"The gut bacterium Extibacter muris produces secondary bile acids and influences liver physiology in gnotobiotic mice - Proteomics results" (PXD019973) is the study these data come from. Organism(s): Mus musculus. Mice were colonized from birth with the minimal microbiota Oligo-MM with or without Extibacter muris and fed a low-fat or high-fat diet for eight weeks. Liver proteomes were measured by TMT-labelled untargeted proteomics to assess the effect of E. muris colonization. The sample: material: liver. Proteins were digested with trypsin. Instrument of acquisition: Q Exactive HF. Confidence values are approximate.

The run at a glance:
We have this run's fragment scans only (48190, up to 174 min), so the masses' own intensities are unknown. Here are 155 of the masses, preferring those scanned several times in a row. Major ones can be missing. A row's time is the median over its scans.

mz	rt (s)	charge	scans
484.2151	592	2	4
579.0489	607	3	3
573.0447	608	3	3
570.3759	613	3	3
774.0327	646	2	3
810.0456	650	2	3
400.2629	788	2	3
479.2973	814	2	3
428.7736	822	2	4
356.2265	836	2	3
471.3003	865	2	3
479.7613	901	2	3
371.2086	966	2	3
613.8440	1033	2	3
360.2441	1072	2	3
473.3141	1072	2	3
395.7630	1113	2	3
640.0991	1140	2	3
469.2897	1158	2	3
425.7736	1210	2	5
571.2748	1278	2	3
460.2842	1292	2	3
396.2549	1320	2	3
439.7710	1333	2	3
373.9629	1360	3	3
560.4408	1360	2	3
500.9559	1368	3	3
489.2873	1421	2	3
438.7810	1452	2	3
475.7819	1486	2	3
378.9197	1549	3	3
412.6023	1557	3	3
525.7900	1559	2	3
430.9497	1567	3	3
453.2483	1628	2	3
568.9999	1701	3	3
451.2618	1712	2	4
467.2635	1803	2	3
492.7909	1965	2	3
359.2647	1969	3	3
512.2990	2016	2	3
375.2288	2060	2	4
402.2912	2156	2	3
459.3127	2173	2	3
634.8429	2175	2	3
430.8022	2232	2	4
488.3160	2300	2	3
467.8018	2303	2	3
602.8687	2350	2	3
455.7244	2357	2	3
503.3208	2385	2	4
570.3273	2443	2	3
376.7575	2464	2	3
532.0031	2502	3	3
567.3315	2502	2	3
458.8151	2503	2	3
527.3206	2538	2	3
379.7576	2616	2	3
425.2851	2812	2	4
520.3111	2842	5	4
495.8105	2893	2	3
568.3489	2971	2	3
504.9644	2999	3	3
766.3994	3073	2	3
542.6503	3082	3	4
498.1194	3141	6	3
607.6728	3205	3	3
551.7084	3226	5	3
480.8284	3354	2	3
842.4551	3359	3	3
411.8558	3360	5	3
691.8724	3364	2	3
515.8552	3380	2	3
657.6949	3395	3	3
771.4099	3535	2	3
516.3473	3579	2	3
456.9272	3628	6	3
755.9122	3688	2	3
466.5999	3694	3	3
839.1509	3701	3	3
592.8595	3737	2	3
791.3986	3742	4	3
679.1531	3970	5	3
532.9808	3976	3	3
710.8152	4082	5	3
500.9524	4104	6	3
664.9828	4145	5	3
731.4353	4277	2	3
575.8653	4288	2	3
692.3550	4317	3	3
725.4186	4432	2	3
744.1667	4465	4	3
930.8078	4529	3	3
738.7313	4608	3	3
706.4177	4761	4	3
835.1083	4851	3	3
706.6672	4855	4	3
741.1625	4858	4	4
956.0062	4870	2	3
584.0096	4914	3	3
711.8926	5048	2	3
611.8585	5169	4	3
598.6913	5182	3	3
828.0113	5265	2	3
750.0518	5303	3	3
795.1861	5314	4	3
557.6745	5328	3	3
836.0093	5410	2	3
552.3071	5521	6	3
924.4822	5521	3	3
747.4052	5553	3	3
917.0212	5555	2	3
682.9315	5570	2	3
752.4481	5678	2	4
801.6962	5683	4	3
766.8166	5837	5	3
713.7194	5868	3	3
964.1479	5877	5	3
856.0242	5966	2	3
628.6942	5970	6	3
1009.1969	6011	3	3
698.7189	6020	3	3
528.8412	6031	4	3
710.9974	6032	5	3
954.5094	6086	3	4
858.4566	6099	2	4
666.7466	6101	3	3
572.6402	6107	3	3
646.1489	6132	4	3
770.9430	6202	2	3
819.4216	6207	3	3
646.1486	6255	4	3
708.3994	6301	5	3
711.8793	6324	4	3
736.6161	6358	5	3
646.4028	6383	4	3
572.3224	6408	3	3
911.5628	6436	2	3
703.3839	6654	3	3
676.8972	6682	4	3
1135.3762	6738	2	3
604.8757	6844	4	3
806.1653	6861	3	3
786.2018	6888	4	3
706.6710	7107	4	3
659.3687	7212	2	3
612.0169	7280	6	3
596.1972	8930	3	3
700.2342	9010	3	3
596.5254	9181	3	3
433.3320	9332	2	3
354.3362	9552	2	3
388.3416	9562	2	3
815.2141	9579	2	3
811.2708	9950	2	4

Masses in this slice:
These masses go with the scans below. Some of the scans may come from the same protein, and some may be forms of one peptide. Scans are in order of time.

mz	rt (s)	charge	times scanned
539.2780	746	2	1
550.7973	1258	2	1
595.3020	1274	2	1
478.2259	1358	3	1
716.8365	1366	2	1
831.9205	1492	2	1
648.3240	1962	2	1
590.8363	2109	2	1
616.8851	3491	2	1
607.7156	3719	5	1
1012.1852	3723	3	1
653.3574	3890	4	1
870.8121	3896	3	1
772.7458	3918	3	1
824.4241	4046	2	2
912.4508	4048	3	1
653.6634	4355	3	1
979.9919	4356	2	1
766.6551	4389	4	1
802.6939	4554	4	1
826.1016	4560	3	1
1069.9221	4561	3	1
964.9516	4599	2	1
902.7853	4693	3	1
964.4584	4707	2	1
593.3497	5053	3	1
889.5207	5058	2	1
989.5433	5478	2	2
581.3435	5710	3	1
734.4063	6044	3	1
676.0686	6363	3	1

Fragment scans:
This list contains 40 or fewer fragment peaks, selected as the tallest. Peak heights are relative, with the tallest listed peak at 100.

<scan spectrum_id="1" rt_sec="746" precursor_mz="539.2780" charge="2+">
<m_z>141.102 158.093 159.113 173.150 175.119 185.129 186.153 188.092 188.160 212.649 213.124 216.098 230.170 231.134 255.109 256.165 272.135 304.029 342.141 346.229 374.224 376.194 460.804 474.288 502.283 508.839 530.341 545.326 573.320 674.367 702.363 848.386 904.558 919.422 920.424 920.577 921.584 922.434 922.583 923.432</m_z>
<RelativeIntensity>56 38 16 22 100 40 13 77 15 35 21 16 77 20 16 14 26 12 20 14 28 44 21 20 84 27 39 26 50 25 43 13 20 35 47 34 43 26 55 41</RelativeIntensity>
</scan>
First choice: [TMT6plex]-GSQAESNR (almost certain)
Source protein: Long-chain fatty acid transport protein 5 (Slc27a5, Q4LDG0)
Peak identities: y1-NH3+ at 158.093, y1+ at 175.119, cleaved tag at 230.170, y2-NH3+ at 272.135, a2+ at 346.229, b2+ at 374.224, y3+ at 376.194, a3+ at 474.288, b3+ at 502.283, a4+ at 545.326, b4+ at 573.320, a5+ at 674.367, b5+ at 702.363

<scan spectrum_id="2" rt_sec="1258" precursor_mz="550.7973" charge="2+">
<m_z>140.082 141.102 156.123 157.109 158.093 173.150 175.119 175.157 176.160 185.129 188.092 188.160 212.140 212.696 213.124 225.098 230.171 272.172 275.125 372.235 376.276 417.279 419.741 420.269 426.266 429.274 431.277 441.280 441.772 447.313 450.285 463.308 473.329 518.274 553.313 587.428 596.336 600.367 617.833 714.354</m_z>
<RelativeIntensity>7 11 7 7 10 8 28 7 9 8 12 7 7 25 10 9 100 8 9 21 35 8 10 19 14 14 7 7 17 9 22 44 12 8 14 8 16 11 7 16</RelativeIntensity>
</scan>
First choice: not identified

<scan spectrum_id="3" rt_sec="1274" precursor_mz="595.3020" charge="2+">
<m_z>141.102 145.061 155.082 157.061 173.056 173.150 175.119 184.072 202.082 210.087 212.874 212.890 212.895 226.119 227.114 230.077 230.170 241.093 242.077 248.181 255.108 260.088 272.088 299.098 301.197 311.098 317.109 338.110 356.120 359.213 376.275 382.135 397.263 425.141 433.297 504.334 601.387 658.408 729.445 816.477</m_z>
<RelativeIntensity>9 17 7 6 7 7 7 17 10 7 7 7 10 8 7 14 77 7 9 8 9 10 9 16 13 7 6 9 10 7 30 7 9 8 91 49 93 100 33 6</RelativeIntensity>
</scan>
First choice: SGDGGSAGPAGK[TMT6plex] (almost certain)
Source protein: Protein CDV3 (Cdv3, Q4VAA2)
Peak identities: b2+ at 145.061, internal-GP at 155.082, internal-GD at 173.056, internal-GGS-H2O at 184.072, internal-GGS at 202.082, internal-AGP at 226.119, internal-GDG at 230.077, cleaved tag at 230.170, b3-H2O+ at 242.077, b3+ at 260.088, b4-H2O+ at 299.098, b4+ at 317.109, b5-H2O+ at 356.120, y1+ at 376.275, y2+ at 433.297, y3+ at 504.334, y4+ at 601.387, y5+ at 658.408, y6+ at 729.445, y7+ at 816.477

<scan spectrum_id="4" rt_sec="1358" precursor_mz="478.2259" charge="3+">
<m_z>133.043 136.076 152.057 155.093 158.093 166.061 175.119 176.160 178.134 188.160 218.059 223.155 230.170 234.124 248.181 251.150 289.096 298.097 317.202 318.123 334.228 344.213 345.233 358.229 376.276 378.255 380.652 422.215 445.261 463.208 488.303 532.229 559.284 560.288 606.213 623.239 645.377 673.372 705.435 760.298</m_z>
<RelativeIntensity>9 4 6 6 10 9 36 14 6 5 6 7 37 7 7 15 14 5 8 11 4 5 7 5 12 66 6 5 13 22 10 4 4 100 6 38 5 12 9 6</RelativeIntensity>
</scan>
First choice: [TMT6plex]-SQDLHC[Carbamidomethyl]GAC[Carbamidomethyl]R (almost certain)
Source protein: Protein canopy homolog 2 (Cnpy2, Q9QXT0)
Peak identities: imm C(cam) at 133.043, y1-NH3+ at 158.093, y1+ at 175.119, internal-C[Carbamidomethyl]G at 218.059, internal-LH-CO at 223.155, cleaved tag at 230.170, internal-LH at 251.150, internal-C[Carbamidomethyl]GA at 289.096, internal-HC[Carbamidomethyl] at 298.097, b1+ at 317.202, y2-NH3+ at 318.123, y6++ at 380.652, b2+ at 445.261, y4+ at 463.208, b3+ at 560.288, y5-NH3+ at 606.213, y5+ at 623.239, a4+ at 645.377, b4+ at 673.372, y6+ at 760.298

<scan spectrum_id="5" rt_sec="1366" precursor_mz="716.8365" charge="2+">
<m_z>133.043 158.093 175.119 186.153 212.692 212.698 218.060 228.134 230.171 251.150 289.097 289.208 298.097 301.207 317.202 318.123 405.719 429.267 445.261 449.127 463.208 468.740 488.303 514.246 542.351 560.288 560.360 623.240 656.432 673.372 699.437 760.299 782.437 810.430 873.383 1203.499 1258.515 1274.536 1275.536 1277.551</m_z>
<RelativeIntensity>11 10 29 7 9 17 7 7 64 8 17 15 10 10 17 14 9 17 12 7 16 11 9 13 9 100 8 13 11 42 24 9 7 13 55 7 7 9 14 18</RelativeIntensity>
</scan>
The same neutral mass as scan 4, in a different charge state and at about the same time. Shared peaks include scan 4's b1+, b2+, b3+, b4+, y1+, y4+, y5+ and y6+.
First choice: [TMT6plex]-SQDLHC[Carbamidomethyl]GAC[Carbamidomethyl]R (almost certain)
Source protein: Protein canopy homolog 2 (Cnpy2, Q9QXT0)
Peak identities: imm C(cam) at 133.043, y1-NH3+ at 158.093, y1+ at 175.119, internal-C[Carbamidomethyl]G at 218.060, cleaved tag at 230.171, internal-LH at 251.150, internal-C[Carbamidomethyl]GA at 289.097, a1+ at 289.208, internal-HC[Carbamidomethyl] at 298.097, b1+ at 317.202, y2-NH3+ at 318.123, b5++ at 405.719, b2+ at 445.261, internal-C[Carbamidomethyl]GAC[Carbamidomethyl] at 449.127, y4+ at 463.208, b7++ at 514.246, b3+ at 560.288, y5+ at 623.240, b4+ at 673.372, y6+ at 760.299, a5+ at 782.437, b5+ at 810.430, y7+ at 873.383

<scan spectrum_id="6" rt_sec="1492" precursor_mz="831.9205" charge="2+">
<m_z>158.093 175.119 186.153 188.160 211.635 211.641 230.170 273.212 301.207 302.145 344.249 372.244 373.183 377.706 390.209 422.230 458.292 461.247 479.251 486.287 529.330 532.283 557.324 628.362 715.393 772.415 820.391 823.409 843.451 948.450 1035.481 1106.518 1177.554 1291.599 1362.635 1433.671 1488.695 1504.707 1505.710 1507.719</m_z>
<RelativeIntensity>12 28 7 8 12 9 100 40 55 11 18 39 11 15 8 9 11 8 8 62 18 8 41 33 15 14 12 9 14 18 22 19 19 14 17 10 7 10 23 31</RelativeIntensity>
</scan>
First choice: [TMT6plex]-AANAASGAGGSSAAAGSR (almost certain)
Source protein: Protein CDV3 (Cdv3, Q4VAA2)
Peak identities: y1-NH3+ at 158.093, y1+ at 175.119, cleaved tag at 230.170, a1+ at 273.212, b1+ at 301.207, y3-NH3+ at 302.145, a2+ at 344.249, b2+ at 372.244, y4-NH3+ at 373.183, y4+ at 390.209, a3+ at 458.292, y5+ at 461.247, b3+ at 486.287, a4+ at 529.330, y6+ at 532.283, b4+ at 557.324, b5+ at 628.362, b6+ at 715.393, b7+ at 772.415, y10+ at 820.391, prec-NH3++ at 823.409, b8+ at 843.451, y12+ at 948.450, y13+ at 1035.481, y14+ at 1106.518, y15+ at 1177.554, y16+ at 1291.599, y17+ at 1362.635

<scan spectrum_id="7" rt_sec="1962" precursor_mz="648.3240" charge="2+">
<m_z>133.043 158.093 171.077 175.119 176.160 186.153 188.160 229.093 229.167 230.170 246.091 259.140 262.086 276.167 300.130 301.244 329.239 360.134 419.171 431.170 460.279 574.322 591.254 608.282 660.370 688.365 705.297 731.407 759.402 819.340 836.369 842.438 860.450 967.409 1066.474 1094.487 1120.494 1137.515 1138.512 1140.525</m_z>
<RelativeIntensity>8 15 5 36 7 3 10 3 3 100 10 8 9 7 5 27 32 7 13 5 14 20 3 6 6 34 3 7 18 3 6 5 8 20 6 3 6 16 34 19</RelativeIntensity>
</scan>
First choice: [TMT6plex]-VMNNATC[Carbamidomethyl]TR (almost certain)
Source protein: Fatty acid-binding protein 5 (Fabp5, Q05816)
Peak identities: imm C(cam) at 133.043, y1-NH3+ at 158.093, y1+ at 175.119, internal-NN at 229.093, cleaved tag at 230.170, internal-MN at 246.091, y2-NH3+ at 259.140, internal-TC[Carbamidomethyl] at 262.086, y2+ at 276.167, internal-NNA at 300.130, a1+ at 301.244, b1+ at 329.239, internal-MNN at 360.134, y3-NH3+ at 419.171, internal-MNNA at 431.170, b2+ at 460.279, b3+ at 574.322, y5-NH3+ at 591.254, y5+ at 608.282, a4+ at 660.370, b4+ at 688.365, y6-NH3+ at 705.297, a5+ at 731.407, b5+ at 759.402, y7-NH3+ at 819.340, y7+ at 836.369, b6-H2O+ at 842.438, b6+ at 860.450, y8+ at 967.409

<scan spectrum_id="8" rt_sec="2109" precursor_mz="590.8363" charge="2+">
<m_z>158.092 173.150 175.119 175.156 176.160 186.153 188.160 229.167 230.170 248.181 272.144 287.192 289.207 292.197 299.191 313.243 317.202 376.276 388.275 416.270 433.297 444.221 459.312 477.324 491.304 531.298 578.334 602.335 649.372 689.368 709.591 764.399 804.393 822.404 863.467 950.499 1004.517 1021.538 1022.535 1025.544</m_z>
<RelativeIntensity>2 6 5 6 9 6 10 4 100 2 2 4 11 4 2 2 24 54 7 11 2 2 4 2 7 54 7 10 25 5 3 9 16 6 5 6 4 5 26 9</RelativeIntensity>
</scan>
First choice: [TMT6plex]-SSPTSDK[TMT6plex] isolated at M+1 (about even)
Source protein: Protein Shroom3 (Shroom3, Q9QXN0), if the peptide is right
Peak identities: cleaved tag at 230.170, a1+ at 289.207, b1+ at 317.202, y1+ at 376.276, y2+ at 491.304, y3+ at 578.334, b4+ at 602.335, b5+ at 689.368, b6+ at 804.393, y6+ at 863.467

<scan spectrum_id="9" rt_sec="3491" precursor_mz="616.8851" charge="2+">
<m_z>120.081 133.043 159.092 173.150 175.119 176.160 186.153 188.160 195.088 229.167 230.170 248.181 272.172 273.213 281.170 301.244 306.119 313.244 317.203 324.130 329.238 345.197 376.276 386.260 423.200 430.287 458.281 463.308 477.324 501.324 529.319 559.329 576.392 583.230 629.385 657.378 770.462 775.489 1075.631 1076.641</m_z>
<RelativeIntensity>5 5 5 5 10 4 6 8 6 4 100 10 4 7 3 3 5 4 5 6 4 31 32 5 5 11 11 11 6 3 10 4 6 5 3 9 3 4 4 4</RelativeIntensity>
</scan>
First choice: [TMT6plex]-DIAQLSK[TMT6plex] (almost certain)
Source protein: Regulator of microtubule dynamics protein 1 (Rmdn1, Q9DCV4)
Peak identities: cleaved tag at 230.170, a1+ at 317.203, b1+ at 345.197, y1+ at 376.276, a2+ at 430.287, b2+ at 458.281, y2+ at 463.308, a3+ at 501.324, b3+ at 529.319, y3+ at 576.392, a4+ at 629.385, b4+ at 657.378, b5+ at 770.462, y5+ at 775.489

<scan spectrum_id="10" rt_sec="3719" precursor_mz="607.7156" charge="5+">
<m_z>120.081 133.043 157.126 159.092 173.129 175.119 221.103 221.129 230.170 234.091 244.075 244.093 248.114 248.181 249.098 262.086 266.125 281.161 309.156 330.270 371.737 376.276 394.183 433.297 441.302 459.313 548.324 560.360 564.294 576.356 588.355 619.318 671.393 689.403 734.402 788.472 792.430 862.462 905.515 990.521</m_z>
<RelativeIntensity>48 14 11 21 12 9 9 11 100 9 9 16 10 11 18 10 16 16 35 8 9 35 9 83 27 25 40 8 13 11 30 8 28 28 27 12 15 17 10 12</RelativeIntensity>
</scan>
First choice: K[TMT6plex]TETVC[Carbamidomethyl]TFQDGALVQHQQWDGK[TMT6plex] (highly likely)
Source protein: Fatty acid-binding protein 5 (Fabp5, Q05816)
Peak identities: imm F at 120.081, imm C(cam) at 133.043, imm W at 159.092, cleaved tag at 230.170, internal-C[Carbamidomethyl]T-CO at 234.091, internal-C[Carbamidomethyl]T-H2O at 244.075, internal-QD at 244.093, internal-C[Carbamidomethyl]T at 262.086, internal-QH at 266.125, a1+ at 330.270, y1+ at 376.276, internal-QHQ at 394.183, y2+ at 433.297, b2-H2O+ at 441.302, b2+ at 459.313, y3+ at 548.324, a3+ at 560.360, y7++ at 564.294, b3+ at 588.355, y8-H2O++ at 619.318, b4-H2O+ at 671.393, b4+ at 689.403, y4+ at 734.402, b5+ at 788.472, y5+ at 862.462, y6+ at 990.521

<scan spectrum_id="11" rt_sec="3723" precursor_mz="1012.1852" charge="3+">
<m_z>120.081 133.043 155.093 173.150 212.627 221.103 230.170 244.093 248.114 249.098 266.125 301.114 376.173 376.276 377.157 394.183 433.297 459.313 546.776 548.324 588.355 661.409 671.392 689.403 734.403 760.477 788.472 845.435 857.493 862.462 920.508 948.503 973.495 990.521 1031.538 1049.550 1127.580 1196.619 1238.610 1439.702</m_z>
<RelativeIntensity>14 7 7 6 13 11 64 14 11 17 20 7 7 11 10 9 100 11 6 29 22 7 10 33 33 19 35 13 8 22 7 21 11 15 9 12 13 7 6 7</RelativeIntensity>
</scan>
The same neutral mass as scan 10, in a different charge state and at about the same time. Recurring here: scan 10's b4+, b5+, y1+, y2+, y3+, y4+, y5+ and y6+.
First choice: K[TMT6plex]TETVC[Carbamidomethyl]TFQDGALVQHQQWDGK[TMT6plex] (highly likely)
Source protein: Fatty acid-binding protein 5 (Fabp5, Q05816)
Peak identities: imm F at 120.081, imm C(cam) at 133.043, cleaved tag at 230.170, internal-QD at 244.093, internal-QH at 266.125, internal-QDG at 301.114, y1+ at 376.276, internal-QHQ at 394.183, y2+ at 433.297, b2+ at 459.313, y3+ at 548.324, b3+ at 588.355, a4+ at 661.409, b4-H2O+ at 671.392, b4+ at 689.403, y4+ at 734.403, a5+ at 760.477, b5+ at 788.472, y5-NH3+ at 845.435, y5+ at 862.462, a6+ at 920.508, b6+ at 948.503, y6-NH3+ at 973.495, y6+ at 990.521, b7-H2O+ at 1031.538, b7+ at 1049.550, y7+ at 1127.580, b8+ at 1196.619, y8-NH3+ at 1238.610, b10+ at 1439.702

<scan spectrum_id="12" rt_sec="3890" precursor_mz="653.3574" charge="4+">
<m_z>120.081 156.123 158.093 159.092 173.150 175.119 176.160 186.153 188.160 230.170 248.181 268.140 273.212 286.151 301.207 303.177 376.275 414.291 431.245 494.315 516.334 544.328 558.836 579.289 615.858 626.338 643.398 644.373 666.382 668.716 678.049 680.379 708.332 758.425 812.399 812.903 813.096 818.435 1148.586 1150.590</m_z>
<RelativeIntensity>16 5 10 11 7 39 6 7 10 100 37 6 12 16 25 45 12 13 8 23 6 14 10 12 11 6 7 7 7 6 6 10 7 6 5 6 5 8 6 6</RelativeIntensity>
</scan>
First choice: [TMT6plex]-AITK[TMT6plex]DENEWK[TMT6plex]EFEQR (almost certain)
Source protein: Protein CDV3 (Cdv3, Q4VAA2)
Peak identities: imm F at 120.081, y1-NH3+ at 158.093, imm W at 159.092, y1+ at 175.119, cleaved tag at 230.170, a1+ at 273.212, y2-NH3+ at 286.151, b1+ at 301.207, y2+ at 303.177, b2+ at 414.291, b5++ at 494.315, b6++ at 558.836, y4+ at 579.289, b7++ at 615.858, y7++ at 626.338, b11+++ at 678.049, b8++ at 680.379, y5+ at 708.332, y10++ at 812.399, y10++ iso1 at 812.903

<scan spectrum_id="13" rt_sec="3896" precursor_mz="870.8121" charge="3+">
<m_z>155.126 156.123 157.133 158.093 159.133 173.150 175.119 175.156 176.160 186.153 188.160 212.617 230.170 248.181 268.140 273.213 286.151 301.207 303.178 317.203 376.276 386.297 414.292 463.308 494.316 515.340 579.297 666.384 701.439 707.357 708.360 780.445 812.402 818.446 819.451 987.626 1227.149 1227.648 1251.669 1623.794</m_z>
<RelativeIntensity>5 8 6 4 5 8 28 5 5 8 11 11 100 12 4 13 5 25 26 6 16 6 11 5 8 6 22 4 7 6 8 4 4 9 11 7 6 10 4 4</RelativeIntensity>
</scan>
The same neutral mass as scan 12, at another charge and at about the same time. The peaks in common include scan 12's b1+, b2+, b5++, y1+, y2+ and y10++.
First choice: [TMT6plex]-AITK[TMT6plex]DENEWK[TMT6plex]EFEQR (almost certain)
Source protein: Protein CDV3 (Cdv3, Q4VAA2)
Peak identities: y1-NH3+ at 158.093, y1+ at 175.119, cleaved tag at 230.170, a1+ at 273.213, y2-NH3+ at 286.151, b1+ at 301.207, y2+ at 303.178, a2+ at 386.297, b2+ at 414.292, b5++ at 494.316, b3+ at 515.340, y10++ at 812.402, b5+ at 987.626, y7+ at 1251.669, y10+ at 1623.794

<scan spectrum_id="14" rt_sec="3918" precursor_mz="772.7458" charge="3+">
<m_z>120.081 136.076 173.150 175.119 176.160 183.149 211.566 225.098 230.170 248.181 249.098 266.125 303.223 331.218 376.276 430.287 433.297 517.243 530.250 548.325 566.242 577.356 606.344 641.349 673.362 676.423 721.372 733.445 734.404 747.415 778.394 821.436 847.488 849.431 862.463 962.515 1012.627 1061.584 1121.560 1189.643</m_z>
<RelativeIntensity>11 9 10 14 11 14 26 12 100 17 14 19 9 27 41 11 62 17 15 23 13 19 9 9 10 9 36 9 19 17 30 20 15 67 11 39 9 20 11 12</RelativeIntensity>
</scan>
Compared with scan 11, this peptide measures about 718.32 Da lighter. Recurring here: scan 11's y1+, y2+, y3+, y4+ and y5+. Moved by the same mass: that scan's b10+ to 721.372 (b4+ here).
First choice: [TMT6plex]-TFQDGALVQHQQWDGK[TMT6plex] (almost certain)
Source protein: Fatty acid-binding protein 5 (Fabp5, Q05816)
Peak identities: imm F at 120.081, cleaved tag at 230.170, internal-QH at 266.125, a1+ at 303.223, b1+ at 331.218, y1+ at 376.276, y2+ at 433.297, y3+ at 548.325, b3+ at 606.344, b4+ at 721.372, y4+ at 734.404, b5+ at 778.394, a6+ at 821.436, b6+ at 849.431, y5+ at 862.463, b7+ at 962.515, b8+ at 1061.584, b9+ at 1189.643

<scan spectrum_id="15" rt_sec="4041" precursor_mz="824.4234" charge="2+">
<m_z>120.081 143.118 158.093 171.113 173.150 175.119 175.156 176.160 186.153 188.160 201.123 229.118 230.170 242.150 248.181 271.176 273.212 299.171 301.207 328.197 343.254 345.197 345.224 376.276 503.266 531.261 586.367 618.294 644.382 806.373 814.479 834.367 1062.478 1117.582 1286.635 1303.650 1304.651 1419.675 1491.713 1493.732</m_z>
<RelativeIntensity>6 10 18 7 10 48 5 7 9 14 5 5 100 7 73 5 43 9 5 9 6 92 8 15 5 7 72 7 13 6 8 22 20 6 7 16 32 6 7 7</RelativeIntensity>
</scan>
First choice: [TMT6plex]-N[Deamidated]GESSELDLQGIR (almost certain)
Source protein: Protein canopy homolog 2 (Cnpy2, Q9QXT0)
Peak identities: internal-GI-CO at 143.118, y1-NH3+ at 158.093, internal-GI at 171.113, y1+ at 175.119, internal-LD-CO at 201.123, internal-LD at 229.118, cleaved tag at 230.170, internal-LQ at 242.150, y2-NH3+ at 271.176, internal-LQG at 299.171, y3-NH3+ at 328.197, b1+ at 345.197, y3+ at 345.224, a3+ at 503.266, b3+ at 531.261, y5+ at 586.367, b4+ at 618.294, a6+ at 806.373, y7+ at 814.479, b6+ at 834.367, b8+ at 1062.478, y10+ at 1117.582, y12+ at 1303.650

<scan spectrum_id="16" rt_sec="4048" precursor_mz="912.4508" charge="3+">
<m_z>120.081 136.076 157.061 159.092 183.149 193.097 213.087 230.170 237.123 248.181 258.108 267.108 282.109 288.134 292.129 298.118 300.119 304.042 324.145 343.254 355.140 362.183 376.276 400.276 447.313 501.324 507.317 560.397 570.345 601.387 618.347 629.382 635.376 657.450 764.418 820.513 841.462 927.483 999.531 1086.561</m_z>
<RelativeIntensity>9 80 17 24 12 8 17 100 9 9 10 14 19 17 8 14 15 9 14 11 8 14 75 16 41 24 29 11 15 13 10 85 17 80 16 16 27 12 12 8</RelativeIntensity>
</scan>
First choice: [TMT6plex]-LGTQPDSASSTYQENYEQMK[TMT6plex] (highly likely)
Source protein: Methylcrotonoyl-CoA carboxylase beta chain, mitochondrial (Mccc2, Q3ULD5)
Peak identities: imm Y at 136.076, internal-PD at 213.087, cleaved tag at 230.170, internal-QE at 258.108, internal-PDS-H2O at 282.109, internal-YQ at 292.129, internal-PDS at 300.119, b1+ at 343.254, y1+ at 376.276, b2+ at 400.276, b3+ at 501.324, y2+ at 507.317, a4+ at 601.387, y3-NH3+ at 618.347, b4+ at 629.382, y3+ at 635.376, y4+ at 764.418, b6+ at 841.462, y5+ at 927.483, b8+ at 999.531, b9+ at 1086.561

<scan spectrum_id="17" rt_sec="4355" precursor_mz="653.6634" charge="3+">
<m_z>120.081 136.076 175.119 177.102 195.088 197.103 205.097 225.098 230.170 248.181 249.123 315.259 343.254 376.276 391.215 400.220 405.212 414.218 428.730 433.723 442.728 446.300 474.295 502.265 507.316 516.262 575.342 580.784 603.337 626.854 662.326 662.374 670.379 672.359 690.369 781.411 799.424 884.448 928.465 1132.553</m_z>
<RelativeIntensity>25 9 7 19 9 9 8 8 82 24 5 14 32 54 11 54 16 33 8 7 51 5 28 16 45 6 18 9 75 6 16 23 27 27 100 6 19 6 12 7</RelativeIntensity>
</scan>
First choice: [TMT6plex]-LMESHGFEEYMK[TMT6plex] (almost certain)
Source protein: Fatty acid-binding protein 5 (Fabp5, Q05816)
Peak identities: imm F at 120.081, imm Y at 136.076, internal-GF-CO at 177.102, internal-HG at 195.088, internal-SH-CO at 197.103, internal-GF at 205.097, internal-SH at 225.098, cleaved tag at 230.170, a1+ at 315.259, b1+ at 343.254, y1+ at 376.276, b5-H2O++ at 405.212, b5++ at 414.218, b6-H2O++ at 433.723, b6++ at 442.728, a2+ at 446.300, b2+ at 474.295, y2+ at 507.316, b7++ at 516.262, a3+ at 575.342, b8++ at 580.784, b3+ at 603.337, a4+ at 662.374, y3+ at 670.379, b4-H2O+ at 672.359, b4+ at 690.369, y4-H2O+ at 781.411, y4+ at 799.424, b6+ at 884.448, y5+ at 928.465, y7+ at 1132.553

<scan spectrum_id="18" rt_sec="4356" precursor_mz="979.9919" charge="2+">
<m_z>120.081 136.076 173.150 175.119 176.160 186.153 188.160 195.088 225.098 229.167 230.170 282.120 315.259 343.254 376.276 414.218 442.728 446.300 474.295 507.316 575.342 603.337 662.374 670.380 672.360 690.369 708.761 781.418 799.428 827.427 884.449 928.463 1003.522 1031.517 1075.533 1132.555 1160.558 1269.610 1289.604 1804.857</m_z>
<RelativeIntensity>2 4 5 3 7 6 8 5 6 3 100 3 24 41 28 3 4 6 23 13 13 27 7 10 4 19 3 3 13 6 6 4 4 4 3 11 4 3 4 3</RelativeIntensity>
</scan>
The same neutral mass as scan 17, in a different charge state and at about the same time. Shared peaks include that scan's b6+, b6++, y1+, y2+, y3+, y4+, y5+ and y7+.
First choice: [TMT6plex]-LMESHGFEEYMK[TMT6plex] (almost certain)
Source protein: Fatty acid-binding protein 5 (Fabp5, Q05816)
Peak identities: imm F at 120.081, imm Y at 136.076, internal-HG at 195.088, internal-SH at 225.098, cleaved tag at 230.170, internal-SHG at 282.120, a1+ at 315.259, b1+ at 343.254, y1+ at 376.276, b6++ at 442.728, a2+ at 446.300, b2+ at 474.295, y2+ at 507.316, a3+ at 575.342, b3+ at 603.337, a4+ at 662.374, y3+ at 670.380, b4-H2O+ at 672.360, b4+ at 690.369, y4-H2O+ at 781.418, y4+ at 799.428, b5+ at 827.427, b6+ at 884.449, y5+ at 928.463, a7+ at 1003.522, b7+ at 1031.517, y6+ at 1075.533, y7+ at 1132.555, b8+ at 1160.558, y8+ at 1269.610, b9+ at 1289.604

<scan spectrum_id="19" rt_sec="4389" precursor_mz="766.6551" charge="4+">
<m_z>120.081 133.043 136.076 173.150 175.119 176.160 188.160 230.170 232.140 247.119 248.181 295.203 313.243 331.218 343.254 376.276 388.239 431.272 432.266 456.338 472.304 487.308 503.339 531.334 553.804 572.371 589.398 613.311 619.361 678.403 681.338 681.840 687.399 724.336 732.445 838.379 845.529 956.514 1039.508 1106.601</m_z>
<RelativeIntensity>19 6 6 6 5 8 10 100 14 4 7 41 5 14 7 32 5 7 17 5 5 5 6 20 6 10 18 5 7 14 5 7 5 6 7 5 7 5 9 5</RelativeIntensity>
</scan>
First choice: [TMT6plex]-TTVFSC[Carbamidomethyl]NLGEK[TMT6plex]FDETTADGRK[TMT6plex] (almost certain)
Source protein: Fatty acid-binding protein 5 (Fabp5, Q05816)
Peak identities: imm F at 120.081, imm C(cam) at 133.043, cleaved tag at 230.170, y3++ at 295.203, b1+ at 331.218, y1+ at 376.276, y5++ at 388.239, b2+ at 432.266, internal-EK[TMT6plex] at 487.308, a3+ at 503.339, b3+ at 531.334, y8++ at 553.804, y3-NH3+ at 572.371, y3+ at 589.398, b4+ at 678.403, y4-NH3+ at 687.399, y13++ at 956.514, b7+ at 1039.508, y8+ at 1106.601

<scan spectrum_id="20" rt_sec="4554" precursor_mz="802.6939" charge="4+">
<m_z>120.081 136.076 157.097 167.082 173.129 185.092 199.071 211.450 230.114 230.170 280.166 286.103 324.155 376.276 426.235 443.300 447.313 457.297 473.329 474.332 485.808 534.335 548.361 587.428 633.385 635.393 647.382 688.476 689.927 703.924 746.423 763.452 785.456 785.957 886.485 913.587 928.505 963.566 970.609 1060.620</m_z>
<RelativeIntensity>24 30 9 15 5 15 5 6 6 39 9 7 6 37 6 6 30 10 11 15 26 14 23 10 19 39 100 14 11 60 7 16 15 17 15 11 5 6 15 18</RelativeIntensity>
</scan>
First choice: [TMT6plex]-K[TMT6plex]TPQGPPEIYSDTQFPSLQSTAK[TMT6plex] (almost certain)
Source protein: Protein CDV3 (Cdv3, Q4VAA2)
Peak identities: imm F at 120.081, imm Y at 136.076, internal-PS-CO at 157.097, internal-PS-H2O at 167.082, internal-PS at 185.092, internal-TQ at 230.114, cleaved tag at 230.170, internal-PPE at 324.155, y1+ at 376.276, internal-PSLQ at 426.235, y2+ at 447.313, b4++ at 457.297, b5++ at 485.808, b6++ at 534.335, y3+ at 548.361, b1+ at 587.428, y4+ at 635.393, b8++ at 647.382, b2+ at 688.476, b9++ at 703.924, y5-NH3+ at 746.423, y5+ at 763.452, b10++ at 785.456, b10++ iso1 at 785.957, b12++ at 886.485, b4+ at 913.587, y7+ at 963.566, b5+ at 970.609, y8+ at 1060.620

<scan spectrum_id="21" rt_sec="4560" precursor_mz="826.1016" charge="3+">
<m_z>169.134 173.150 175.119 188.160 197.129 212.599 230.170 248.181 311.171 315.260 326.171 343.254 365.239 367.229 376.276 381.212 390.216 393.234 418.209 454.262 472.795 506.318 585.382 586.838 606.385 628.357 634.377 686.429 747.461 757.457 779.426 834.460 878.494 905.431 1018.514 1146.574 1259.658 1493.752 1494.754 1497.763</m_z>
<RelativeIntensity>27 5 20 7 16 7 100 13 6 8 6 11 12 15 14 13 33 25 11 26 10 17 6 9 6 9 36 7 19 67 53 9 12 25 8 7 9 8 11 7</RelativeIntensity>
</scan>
First choice: [TMT6plex]-HSPLDVPVAGDGTEDPSLTALR (highly likely)
Source protein: Palmdelphin (Palmd, Q9JHU2)
Peak identities: y1+ at 175.119, cleaved tag at 230.170, internal-PLD at 326.171, b1+ at 367.229, b5-H2O++ at 381.212, b5++ at 390.216, b2+ at 454.262, y7+ at 757.457, b5+ at 779.426, b6+ at 878.494

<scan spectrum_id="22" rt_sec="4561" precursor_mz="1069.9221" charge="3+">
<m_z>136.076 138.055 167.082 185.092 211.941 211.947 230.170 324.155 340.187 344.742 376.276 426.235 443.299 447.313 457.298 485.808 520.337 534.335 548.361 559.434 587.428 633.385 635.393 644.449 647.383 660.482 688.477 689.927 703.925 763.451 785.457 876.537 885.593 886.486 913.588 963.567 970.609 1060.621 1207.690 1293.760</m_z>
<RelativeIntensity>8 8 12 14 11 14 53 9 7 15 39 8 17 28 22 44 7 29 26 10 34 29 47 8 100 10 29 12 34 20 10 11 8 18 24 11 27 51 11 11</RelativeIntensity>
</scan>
The same neutral mass as scan 20, at another charge and at about the same time. Recurring here: that scan's b12++, y1+, y2+, y3+, y4+, y5+, y7+ and y8+.
First choice: [TMT6plex]-K[TMT6plex]TPQGPPEIYSDTQFPSLQSTAK[TMT6plex] (almost certain)
Source protein: Protein CDV3 (Cdv3, Q4VAA2)
Peak identities: imm Y at 136.076, internal-PS-H2O at 167.082, internal-PS at 185.092, cleaved tag at 230.170, internal-PPE at 324.155, internal-PEI at 340.187, b2++ at 344.742, y1+ at 376.276, internal-PSLQ at 426.235, y2+ at 447.313, b4++ at 457.298, b5++ at 485.808, b6++ at 534.335, y3+ at 548.361, a1+ at 559.434, b1+ at 587.428, y4+ at 635.393, b8++ at 647.383, a2+ at 660.482, b2+ at 688.477, b9++ at 703.925, y5+ at 763.451, b10++ at 785.457, y6+ at 876.537, a4+ at 885.593, b12++ at 886.486, b4+ at 913.588, y7+ at 963.567, b5+ at 970.609, y8+ at 1060.621, y9+ at 1207.690, b8+ at 1293.760

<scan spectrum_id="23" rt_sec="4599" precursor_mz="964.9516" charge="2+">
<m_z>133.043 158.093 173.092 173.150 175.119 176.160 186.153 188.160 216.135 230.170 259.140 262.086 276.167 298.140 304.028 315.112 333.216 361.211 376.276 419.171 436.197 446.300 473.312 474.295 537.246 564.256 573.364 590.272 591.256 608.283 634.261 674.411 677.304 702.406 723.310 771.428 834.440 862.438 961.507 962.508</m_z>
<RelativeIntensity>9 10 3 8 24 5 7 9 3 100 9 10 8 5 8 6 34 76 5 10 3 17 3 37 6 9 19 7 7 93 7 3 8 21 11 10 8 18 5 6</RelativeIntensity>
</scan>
Against scan 7, this peptide measures about 633.26 Da heavier. Shared peaks include scan 7's y1+, y2+ and y5+.
First choice: [TMT6plex]-MIVEC[Carbamidomethyl]VMNN[Deamidated]ATC[Carbamidomethyl]TR (almost certain)
Source protein: Fatty acid-binding protein 5 (Fabp5, Q05816)
Peak identities: imm C(cam) at 133.043, y1-NH3+ at 158.093, internal-AT at 173.092, y1+ at 175.119, cleaved tag at 230.170, y2-NH3+ at 259.140, internal-TC[Carbamidomethyl] at 262.086, y2+ at 276.167, a1+ at 333.216, b1+ at 361.211, y3+ at 436.197, a2+ at 446.300, b2+ at 474.295, y4+ at 537.246, b3+ at 573.364, y5-H2O+ at 590.272, y5-NH3+ at 591.256, y5+ at 608.283, a4+ at 674.411, b4+ at 702.406, y6+ at 723.310, a5+ at 834.440, b5+ at 862.438, b6+ at 961.507, b6+ iso1 at 962.508

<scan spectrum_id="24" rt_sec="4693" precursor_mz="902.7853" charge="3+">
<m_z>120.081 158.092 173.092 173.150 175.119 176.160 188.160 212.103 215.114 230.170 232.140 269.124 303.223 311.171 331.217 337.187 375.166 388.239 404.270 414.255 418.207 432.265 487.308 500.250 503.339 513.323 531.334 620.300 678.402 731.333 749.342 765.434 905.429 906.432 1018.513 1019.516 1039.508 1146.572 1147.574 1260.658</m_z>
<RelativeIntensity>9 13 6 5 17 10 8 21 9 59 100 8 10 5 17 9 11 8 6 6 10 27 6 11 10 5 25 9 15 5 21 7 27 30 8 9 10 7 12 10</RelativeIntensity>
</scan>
Compared with scan 19, this peptide measures about 357.26 Da lighter. Shared peaks include scan 19's b1+, b2+, b3+, b4+ and b7+. Shifted by that mass: that scan's y3+ to 232.140 (y2+ here), y8+ to 749.342 (y7+ here).
First choice: [TMT6plex]-TTVFSC[Carbamidomethyl]NLGEK[TMT6plex]FDETTADGR (almost certain)
Source protein: Fatty acid-binding protein 5 (Fabp5, Q05816)
Peak identities: imm F at 120.081, y1-NH3+ at 158.092, internal-TA at 173.092, y1+ at 175.119, y2-NH3+ at 215.114, cleaved tag at 230.170, y2+ at 232.140, a1+ at 303.223, b1+ at 331.217, a2+ at 404.270, b2-H2O+ at 414.255, y4+ at 418.207, b2+ at 432.265, internal-EK[TMT6plex] at 487.308, a3+ at 503.339, b3-H2O+ at 513.323, b3+ at 531.334, y6+ at 620.300, b4+ at 678.402, y7-H2O+ at 731.333, y7+ at 749.342, b5+ at 765.434, b7+ at 1039.508

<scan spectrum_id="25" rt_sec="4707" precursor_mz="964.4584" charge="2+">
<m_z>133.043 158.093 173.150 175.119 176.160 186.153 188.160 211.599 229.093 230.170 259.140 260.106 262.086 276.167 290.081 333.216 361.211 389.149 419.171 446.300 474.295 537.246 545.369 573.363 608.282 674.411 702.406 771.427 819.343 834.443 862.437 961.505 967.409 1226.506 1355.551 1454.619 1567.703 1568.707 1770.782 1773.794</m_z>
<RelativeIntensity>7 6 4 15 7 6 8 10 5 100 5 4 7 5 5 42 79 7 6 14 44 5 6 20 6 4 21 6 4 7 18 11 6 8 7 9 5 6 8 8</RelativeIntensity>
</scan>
Against scan 23, the neutral mass is about 0.99 Da lighter. The peaks in common include scan 23's b3+, b4+, b5+, b6+, y1+, y2+, y4+ and y5+.
First choice: [TMT6plex]-MIVEC[Carbamidomethyl]VMNNATC[Carbamidomethyl]TR (almost certain)
Source protein: Fatty acid-binding protein 5 (Fabp5, Q05816)
Peak identities: imm C(cam) at 133.043, y1-NH3+ at 158.093, y1+ at 175.119, internal-NN at 229.093, cleaved tag at 230.170, y2-NH3+ at 259.140, internal-C[Carbamidomethyl]V at 260.106, internal-TC[Carbamidomethyl] at 262.086, y2+ at 276.167, internal-EC[Carbamidomethyl] at 290.081, a1+ at 333.216, b1+ at 361.211, internal-VEC[Carbamidomethyl] at 389.149, y3-NH3+ at 419.171, a2+ at 446.300, b2+ at 474.295, y4+ at 537.246, a3+ at 545.369, b3+ at 573.363, y5+ at 608.282, a4+ at 674.411, b4+ at 702.406, y7-NH3+ at 819.343, a5+ at 834.443, b5+ at 862.437, b6+ at 961.505, y8+ at 967.409, y10+ at 1226.506, y11+ at 1355.551, y12+ at 1454.619, y13+ at 1567.703, y13+ iso1 at 1568.707

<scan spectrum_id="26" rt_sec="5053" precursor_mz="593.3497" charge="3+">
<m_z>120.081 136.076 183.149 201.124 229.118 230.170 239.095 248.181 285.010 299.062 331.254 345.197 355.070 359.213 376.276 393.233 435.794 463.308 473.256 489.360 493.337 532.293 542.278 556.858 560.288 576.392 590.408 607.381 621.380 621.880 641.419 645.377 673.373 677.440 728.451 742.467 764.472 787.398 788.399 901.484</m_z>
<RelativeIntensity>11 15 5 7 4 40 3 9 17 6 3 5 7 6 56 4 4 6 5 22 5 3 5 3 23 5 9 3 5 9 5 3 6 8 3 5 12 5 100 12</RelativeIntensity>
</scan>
First choice: [TMT6plex]-ENSIDILSSTIK[TMT6plex] (almost certain)
Source protein: CXXC motif containing zinc binding protein (Czib, Q8BHG2)
Peak identities: internal-SI at 201.124, internal-ID at 229.118, cleaved tag at 230.170, b1+ at 359.213, y1+ at 376.276, b2+ at 473.256, y2+ at 489.360, a3+ at 532.293, b3-H2O+ at 542.278, b3+ at 560.288, y3+ at 590.408, a4+ at 645.377, b4+ at 673.373, y4+ at 677.440, y5+ at 764.472, b5+ at 788.399, b6+ at 901.484

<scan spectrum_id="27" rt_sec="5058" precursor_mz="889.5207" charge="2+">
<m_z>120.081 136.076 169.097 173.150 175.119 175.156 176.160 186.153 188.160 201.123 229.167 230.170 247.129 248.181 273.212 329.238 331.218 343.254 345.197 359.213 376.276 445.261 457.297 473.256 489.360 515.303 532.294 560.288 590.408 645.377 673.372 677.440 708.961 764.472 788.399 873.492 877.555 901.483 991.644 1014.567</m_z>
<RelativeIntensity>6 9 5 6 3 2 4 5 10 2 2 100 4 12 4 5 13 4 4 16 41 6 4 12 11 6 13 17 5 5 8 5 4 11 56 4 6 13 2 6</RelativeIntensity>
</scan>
The same neutral mass as scan 26, at another charge and at about the same time. Recurring here: that scan's b4+, b5+, b6+, y1+, y2+, y3+, y4+ and y5+.
First choice: [TMT6plex]-ENSIDILSSTIK[TMT6plex] (almost certain)
Source protein: CXXC motif containing zinc binding protein (Czib, Q8BHG2)
Peak identities: internal-SI at 201.123, cleaved tag at 230.170, a1+ at 331.218, b1+ at 359.213, y1+ at 376.276, a2+ at 445.261, b2+ at 473.256, y2+ at 489.360, a3+ at 532.294, b3+ at 560.288, y3+ at 590.408, a4+ at 645.377, b4+ at 673.372, y4+ at 677.440, y5+ at 764.472, b5+ at 788.399, a6+ at 873.492, y6+ at 877.555, b6+ at 901.483, b7+ at 1014.567

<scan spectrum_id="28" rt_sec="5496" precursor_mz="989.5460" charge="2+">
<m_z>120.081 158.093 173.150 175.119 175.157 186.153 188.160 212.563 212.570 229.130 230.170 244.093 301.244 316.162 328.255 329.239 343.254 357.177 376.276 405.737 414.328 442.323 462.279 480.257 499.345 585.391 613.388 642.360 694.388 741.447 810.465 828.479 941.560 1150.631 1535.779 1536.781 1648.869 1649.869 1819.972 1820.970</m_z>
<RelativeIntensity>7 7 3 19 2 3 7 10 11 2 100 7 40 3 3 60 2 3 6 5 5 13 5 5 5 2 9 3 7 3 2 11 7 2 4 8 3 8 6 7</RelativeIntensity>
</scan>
First choice: [TMT6plex]-VIGNQSLVN[Deamidated]ELTFSAR (about even); alternatively [TMT6plex]-VIGNQSLVNELTFSAR isolated at M+1 (about even)
The 1 Da shift has two readings: isotope or deamidation.
Source protein: Delta(3,5)-Delta(2,4)-dienoyl-CoA isomerase, mitochondrial (Ech1, O35459)
Peak identities for the first candidate: imm F at 120.081, y1-NH3+ at 158.093, y1+ at 175.119, y2-NH3+ at 229.130, cleaved tag at 230.170, a1+ at 301.244, y3-NH3+ at 316.162, b1+ at 329.239, a2+ at 414.328, b2+ at 442.323, y4+ at 480.257, b3+ at 499.345, a4+ at 585.391, b4+ at 613.388, y6+ at 694.388, b5+ at 741.447, b6-H2O+ at 810.465, b6+ at 828.479, b7+ at 941.560

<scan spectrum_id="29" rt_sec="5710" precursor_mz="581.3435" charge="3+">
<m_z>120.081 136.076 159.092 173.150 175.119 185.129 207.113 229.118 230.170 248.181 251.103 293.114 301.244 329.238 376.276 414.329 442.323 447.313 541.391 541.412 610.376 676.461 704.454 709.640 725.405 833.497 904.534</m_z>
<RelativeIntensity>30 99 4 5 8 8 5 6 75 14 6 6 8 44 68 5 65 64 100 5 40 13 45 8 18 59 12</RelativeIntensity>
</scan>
First choice: [TMT6plex]-VLVYEALDYAK[TMT6plex] (almost certain)
Source protein: Regulator of microtubule dynamics protein 1 (Rmdn1, Q9DCV4)
Peak identities: imm Y at 136.076, internal-AL at 185.129, internal-LD at 229.118, cleaved tag at 230.170, internal-YE at 293.114, a1+ at 301.244, b1+ at 329.238, y1+ at 376.276, a2+ at 414.329, b2+ at 442.323, y2+ at 447.313, b3+ at 541.391, y3+ at 610.376, a4+ at 676.461, b4+ at 704.454, y4+ at 725.405, b5+ at 833.497, b6+ at 904.534

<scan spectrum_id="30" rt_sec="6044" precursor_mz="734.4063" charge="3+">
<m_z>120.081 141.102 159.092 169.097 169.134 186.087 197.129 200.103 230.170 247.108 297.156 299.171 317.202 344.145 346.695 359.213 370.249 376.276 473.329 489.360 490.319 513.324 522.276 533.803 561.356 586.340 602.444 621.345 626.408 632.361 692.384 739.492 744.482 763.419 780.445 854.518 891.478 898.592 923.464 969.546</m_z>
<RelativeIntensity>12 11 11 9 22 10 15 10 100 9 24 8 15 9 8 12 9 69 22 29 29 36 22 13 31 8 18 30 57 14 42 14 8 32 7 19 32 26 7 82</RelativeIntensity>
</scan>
First choice: [TMT6plex]-SPVLLDDPVLC[Carbamidomethyl]AMANK[TMT6plex] (almost certain)
Source protein: 3-alpha-hydroxysteroid dehydrogenase type 1 (Akr1c14, Q91WT7)
Peak identities: internal-PV-CO at 169.134, internal-AN at 186.087, internal-PV at 197.129, cleaved tag at 230.170, b1+ at 317.202, internal-LDD at 344.145, y1+ at 376.276, y2+ at 490.319, b3+ at 513.324, y3+ at 561.356, b4+ at 626.408, b5+ at 739.492, b6+ at 854.518, y6+ at 923.464, b7+ at 969.546
Apparently also in the isolation window: [TMT6plex]-EYVAAQLGQLPAQLLK[TMT6plex]/3 at m/z 734.11, with y2+ at 489.360, b2+ at 522.276, y3+ at 602.444, b3+ at 621.345, b4+ at 692.384, b5+ at 763.419, b6+ at 891.478, y6+ at 898.592

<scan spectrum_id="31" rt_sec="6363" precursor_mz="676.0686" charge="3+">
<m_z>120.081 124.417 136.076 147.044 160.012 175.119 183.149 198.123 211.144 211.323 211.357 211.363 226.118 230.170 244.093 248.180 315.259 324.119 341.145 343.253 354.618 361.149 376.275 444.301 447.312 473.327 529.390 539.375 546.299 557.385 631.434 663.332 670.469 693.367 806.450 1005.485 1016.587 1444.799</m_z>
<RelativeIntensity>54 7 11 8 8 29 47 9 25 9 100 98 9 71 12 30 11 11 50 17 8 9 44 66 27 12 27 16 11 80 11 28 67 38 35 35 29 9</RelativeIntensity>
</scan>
First choice: [TMT6plex]-LTIIPQDPILFSGNLR (almost certain)
Source protein: ATP-binding cassette sub-family C member 2 (Abcc2, Q8VI47)
Peak identities: imm F at 120.081, y1+ at 175.119, internal-IP-CO at 183.149, internal-PQ-CO at 198.123, internal-IP at 211.144, internal-PQ at 226.118, cleaved tag at 230.170, internal-QD at 244.093, a1+ at 315.259, internal-PQD at 341.145, b1+ at 343.253, b2+ at 444.301, a3+ at 529.390, b3-H2O+ at 539.375, y5+ at 546.299, b3+ at 557.385, b4+ at 670.469, y6+ at 693.367, y7+ at 806.450, y9+ at 1016.587

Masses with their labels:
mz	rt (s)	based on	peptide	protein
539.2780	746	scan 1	[TMT6plex]-GSQAESNR	Slc27a5
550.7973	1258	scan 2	unknown	-
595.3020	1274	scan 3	SGDGGSAGPAGK[TMT6plex]	Cdv3
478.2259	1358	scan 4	[TMT6plex]-SQDLHC[Carbamidomethyl]GAC[Carbamidomethyl]R	Cnpy2
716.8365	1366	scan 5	[TMT6plex]-SQDLHC[Carbamidomethyl]GAC[Carbamidomethyl]R	Cnpy2
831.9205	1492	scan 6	[TMT6plex]-AANAASGAGGSSAAAGSR	Cdv3
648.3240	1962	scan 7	[TMT6plex]-VMNNATC[Carbamidomethyl]TR	Fabp5
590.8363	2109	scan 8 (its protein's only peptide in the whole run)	[TMT6plex]-SSPTSDK[TMT6plex] isolated at M+1 (uncertain)	Shroom3, if the peptide is right (rests on one peptide)
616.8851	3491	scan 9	[TMT6plex]-DIAQLSK[TMT6plex]	Rmdn1
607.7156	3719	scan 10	K[TMT6plex]TETVC[Carbamidomethyl]TFQDGALVQHQQWDGK[TMT6plex]	Fabp5
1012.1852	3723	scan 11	K[TMT6plex]TETVC[Carbamidomethyl]TFQDGALVQHQQWDGK[TMT6plex]	Fabp5
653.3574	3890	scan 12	[TMT6plex]-AITK[TMT6plex]DENEWK[TMT6plex]EFEQR	Cdv3
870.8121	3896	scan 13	[TMT6plex]-AITK[TMT6plex]DENEWK[TMT6plex]EFEQR	Cdv3
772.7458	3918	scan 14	[TMT6plex]-TFQDGALVQHQQWDGK[TMT6plex]	Fabp5
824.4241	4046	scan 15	[TMT6plex]-N[Deamidated]GESSELDLQGIR	Cnpy2
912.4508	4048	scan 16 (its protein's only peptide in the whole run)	[TMT6plex]-LGTQPDSASSTYQENYEQMK[TMT6plex]	Mccc2 (rests on one peptide)
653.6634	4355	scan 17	[TMT6plex]-LMESHGFEEYMK[TMT6plex]	Fabp5
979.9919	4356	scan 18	[TMT6plex]-LMESHGFEEYMK[TMT6plex]	Fabp5
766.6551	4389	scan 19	[TMT6plex]-TTVFSC[Carbamidomethyl]NLGEK[TMT6plex]FDETTADGRK[TMT6plex]	Fabp5
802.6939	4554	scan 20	[TMT6plex]-K[TMT6plex]TPQGPPEIYSDTQFPSLQSTAK[TMT6plex]	Cdv3
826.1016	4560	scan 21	[TMT6plex]-HSPLDVPVAGDGTEDPSLTALR	Palmd
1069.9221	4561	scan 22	[TMT6plex]-K[TMT6plex]TPQGPPEIYSDTQFPSLQSTAK[TMT6plex]	Cdv3
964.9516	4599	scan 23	[TMT6plex]-MIVEC[Carbamidomethyl]VMNN[Deamidated]ATC[Carbamidomethyl]TR	Fabp5
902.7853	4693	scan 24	[TMT6plex]-TTVFSC[Carbamidomethyl]NLGEK[TMT6plex]FDETTADGR	Fabp5
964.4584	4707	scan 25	[TMT6plex]-MIVEC[Carbamidomethyl]VMNNATC[Carbamidomethyl]TR	Fabp5
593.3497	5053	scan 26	[TMT6plex]-ENSIDILSSTIK[TMT6plex]	Czib
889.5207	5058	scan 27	[TMT6plex]-ENSIDILSSTIK[TMT6plex]	Czib
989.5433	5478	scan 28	[TMT6plex]-VIGNQSLVN[Deamidated]ELTFSAR (uncertain)	Ech1
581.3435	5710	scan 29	[TMT6plex]-VLVYEALDYAK[TMT6plex]	Rmdn1
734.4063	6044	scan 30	[TMT6plex]-SPVLLDDPVLC[Carbamidomethyl]AMANK[TMT6plex]	Akr1c14
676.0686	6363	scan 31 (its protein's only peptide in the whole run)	[TMT6plex]-LTIIPQDPILFSGNLR	Abcc2 (rests on one peptide)

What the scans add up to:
- Scans 3, 6, 12, 13, 20 and 22: 4 peptides of Protein CDV3 (Cdv3, Q4VAA2). These scans cover residues 28-45, 90-116 and 204-226 of its 281 residues.
- Scans 4, 5 and 15: 2 peptides of Protein canopy homolog 2 (Cnpy2, Q9QXT0). These scans cover residues 23-32 and 112-124 of its 182 residues.
- Scans 7, 10, 11, 14, 17, 18, 19, 23, 24 and 25: 7 peptides of Fatty acid-binding protein 5 (Fabp5, Q05816). These scans cover residues 13-24, 62-103 and 116-129 of its 135 residues.
- Scans 9 and 29: 2 peptides of Regulator of microtubule dynamics protein 1 (Rmdn1, Q9DCV4). These scans cover residues 122-128 and 136-146 of its 305 residues.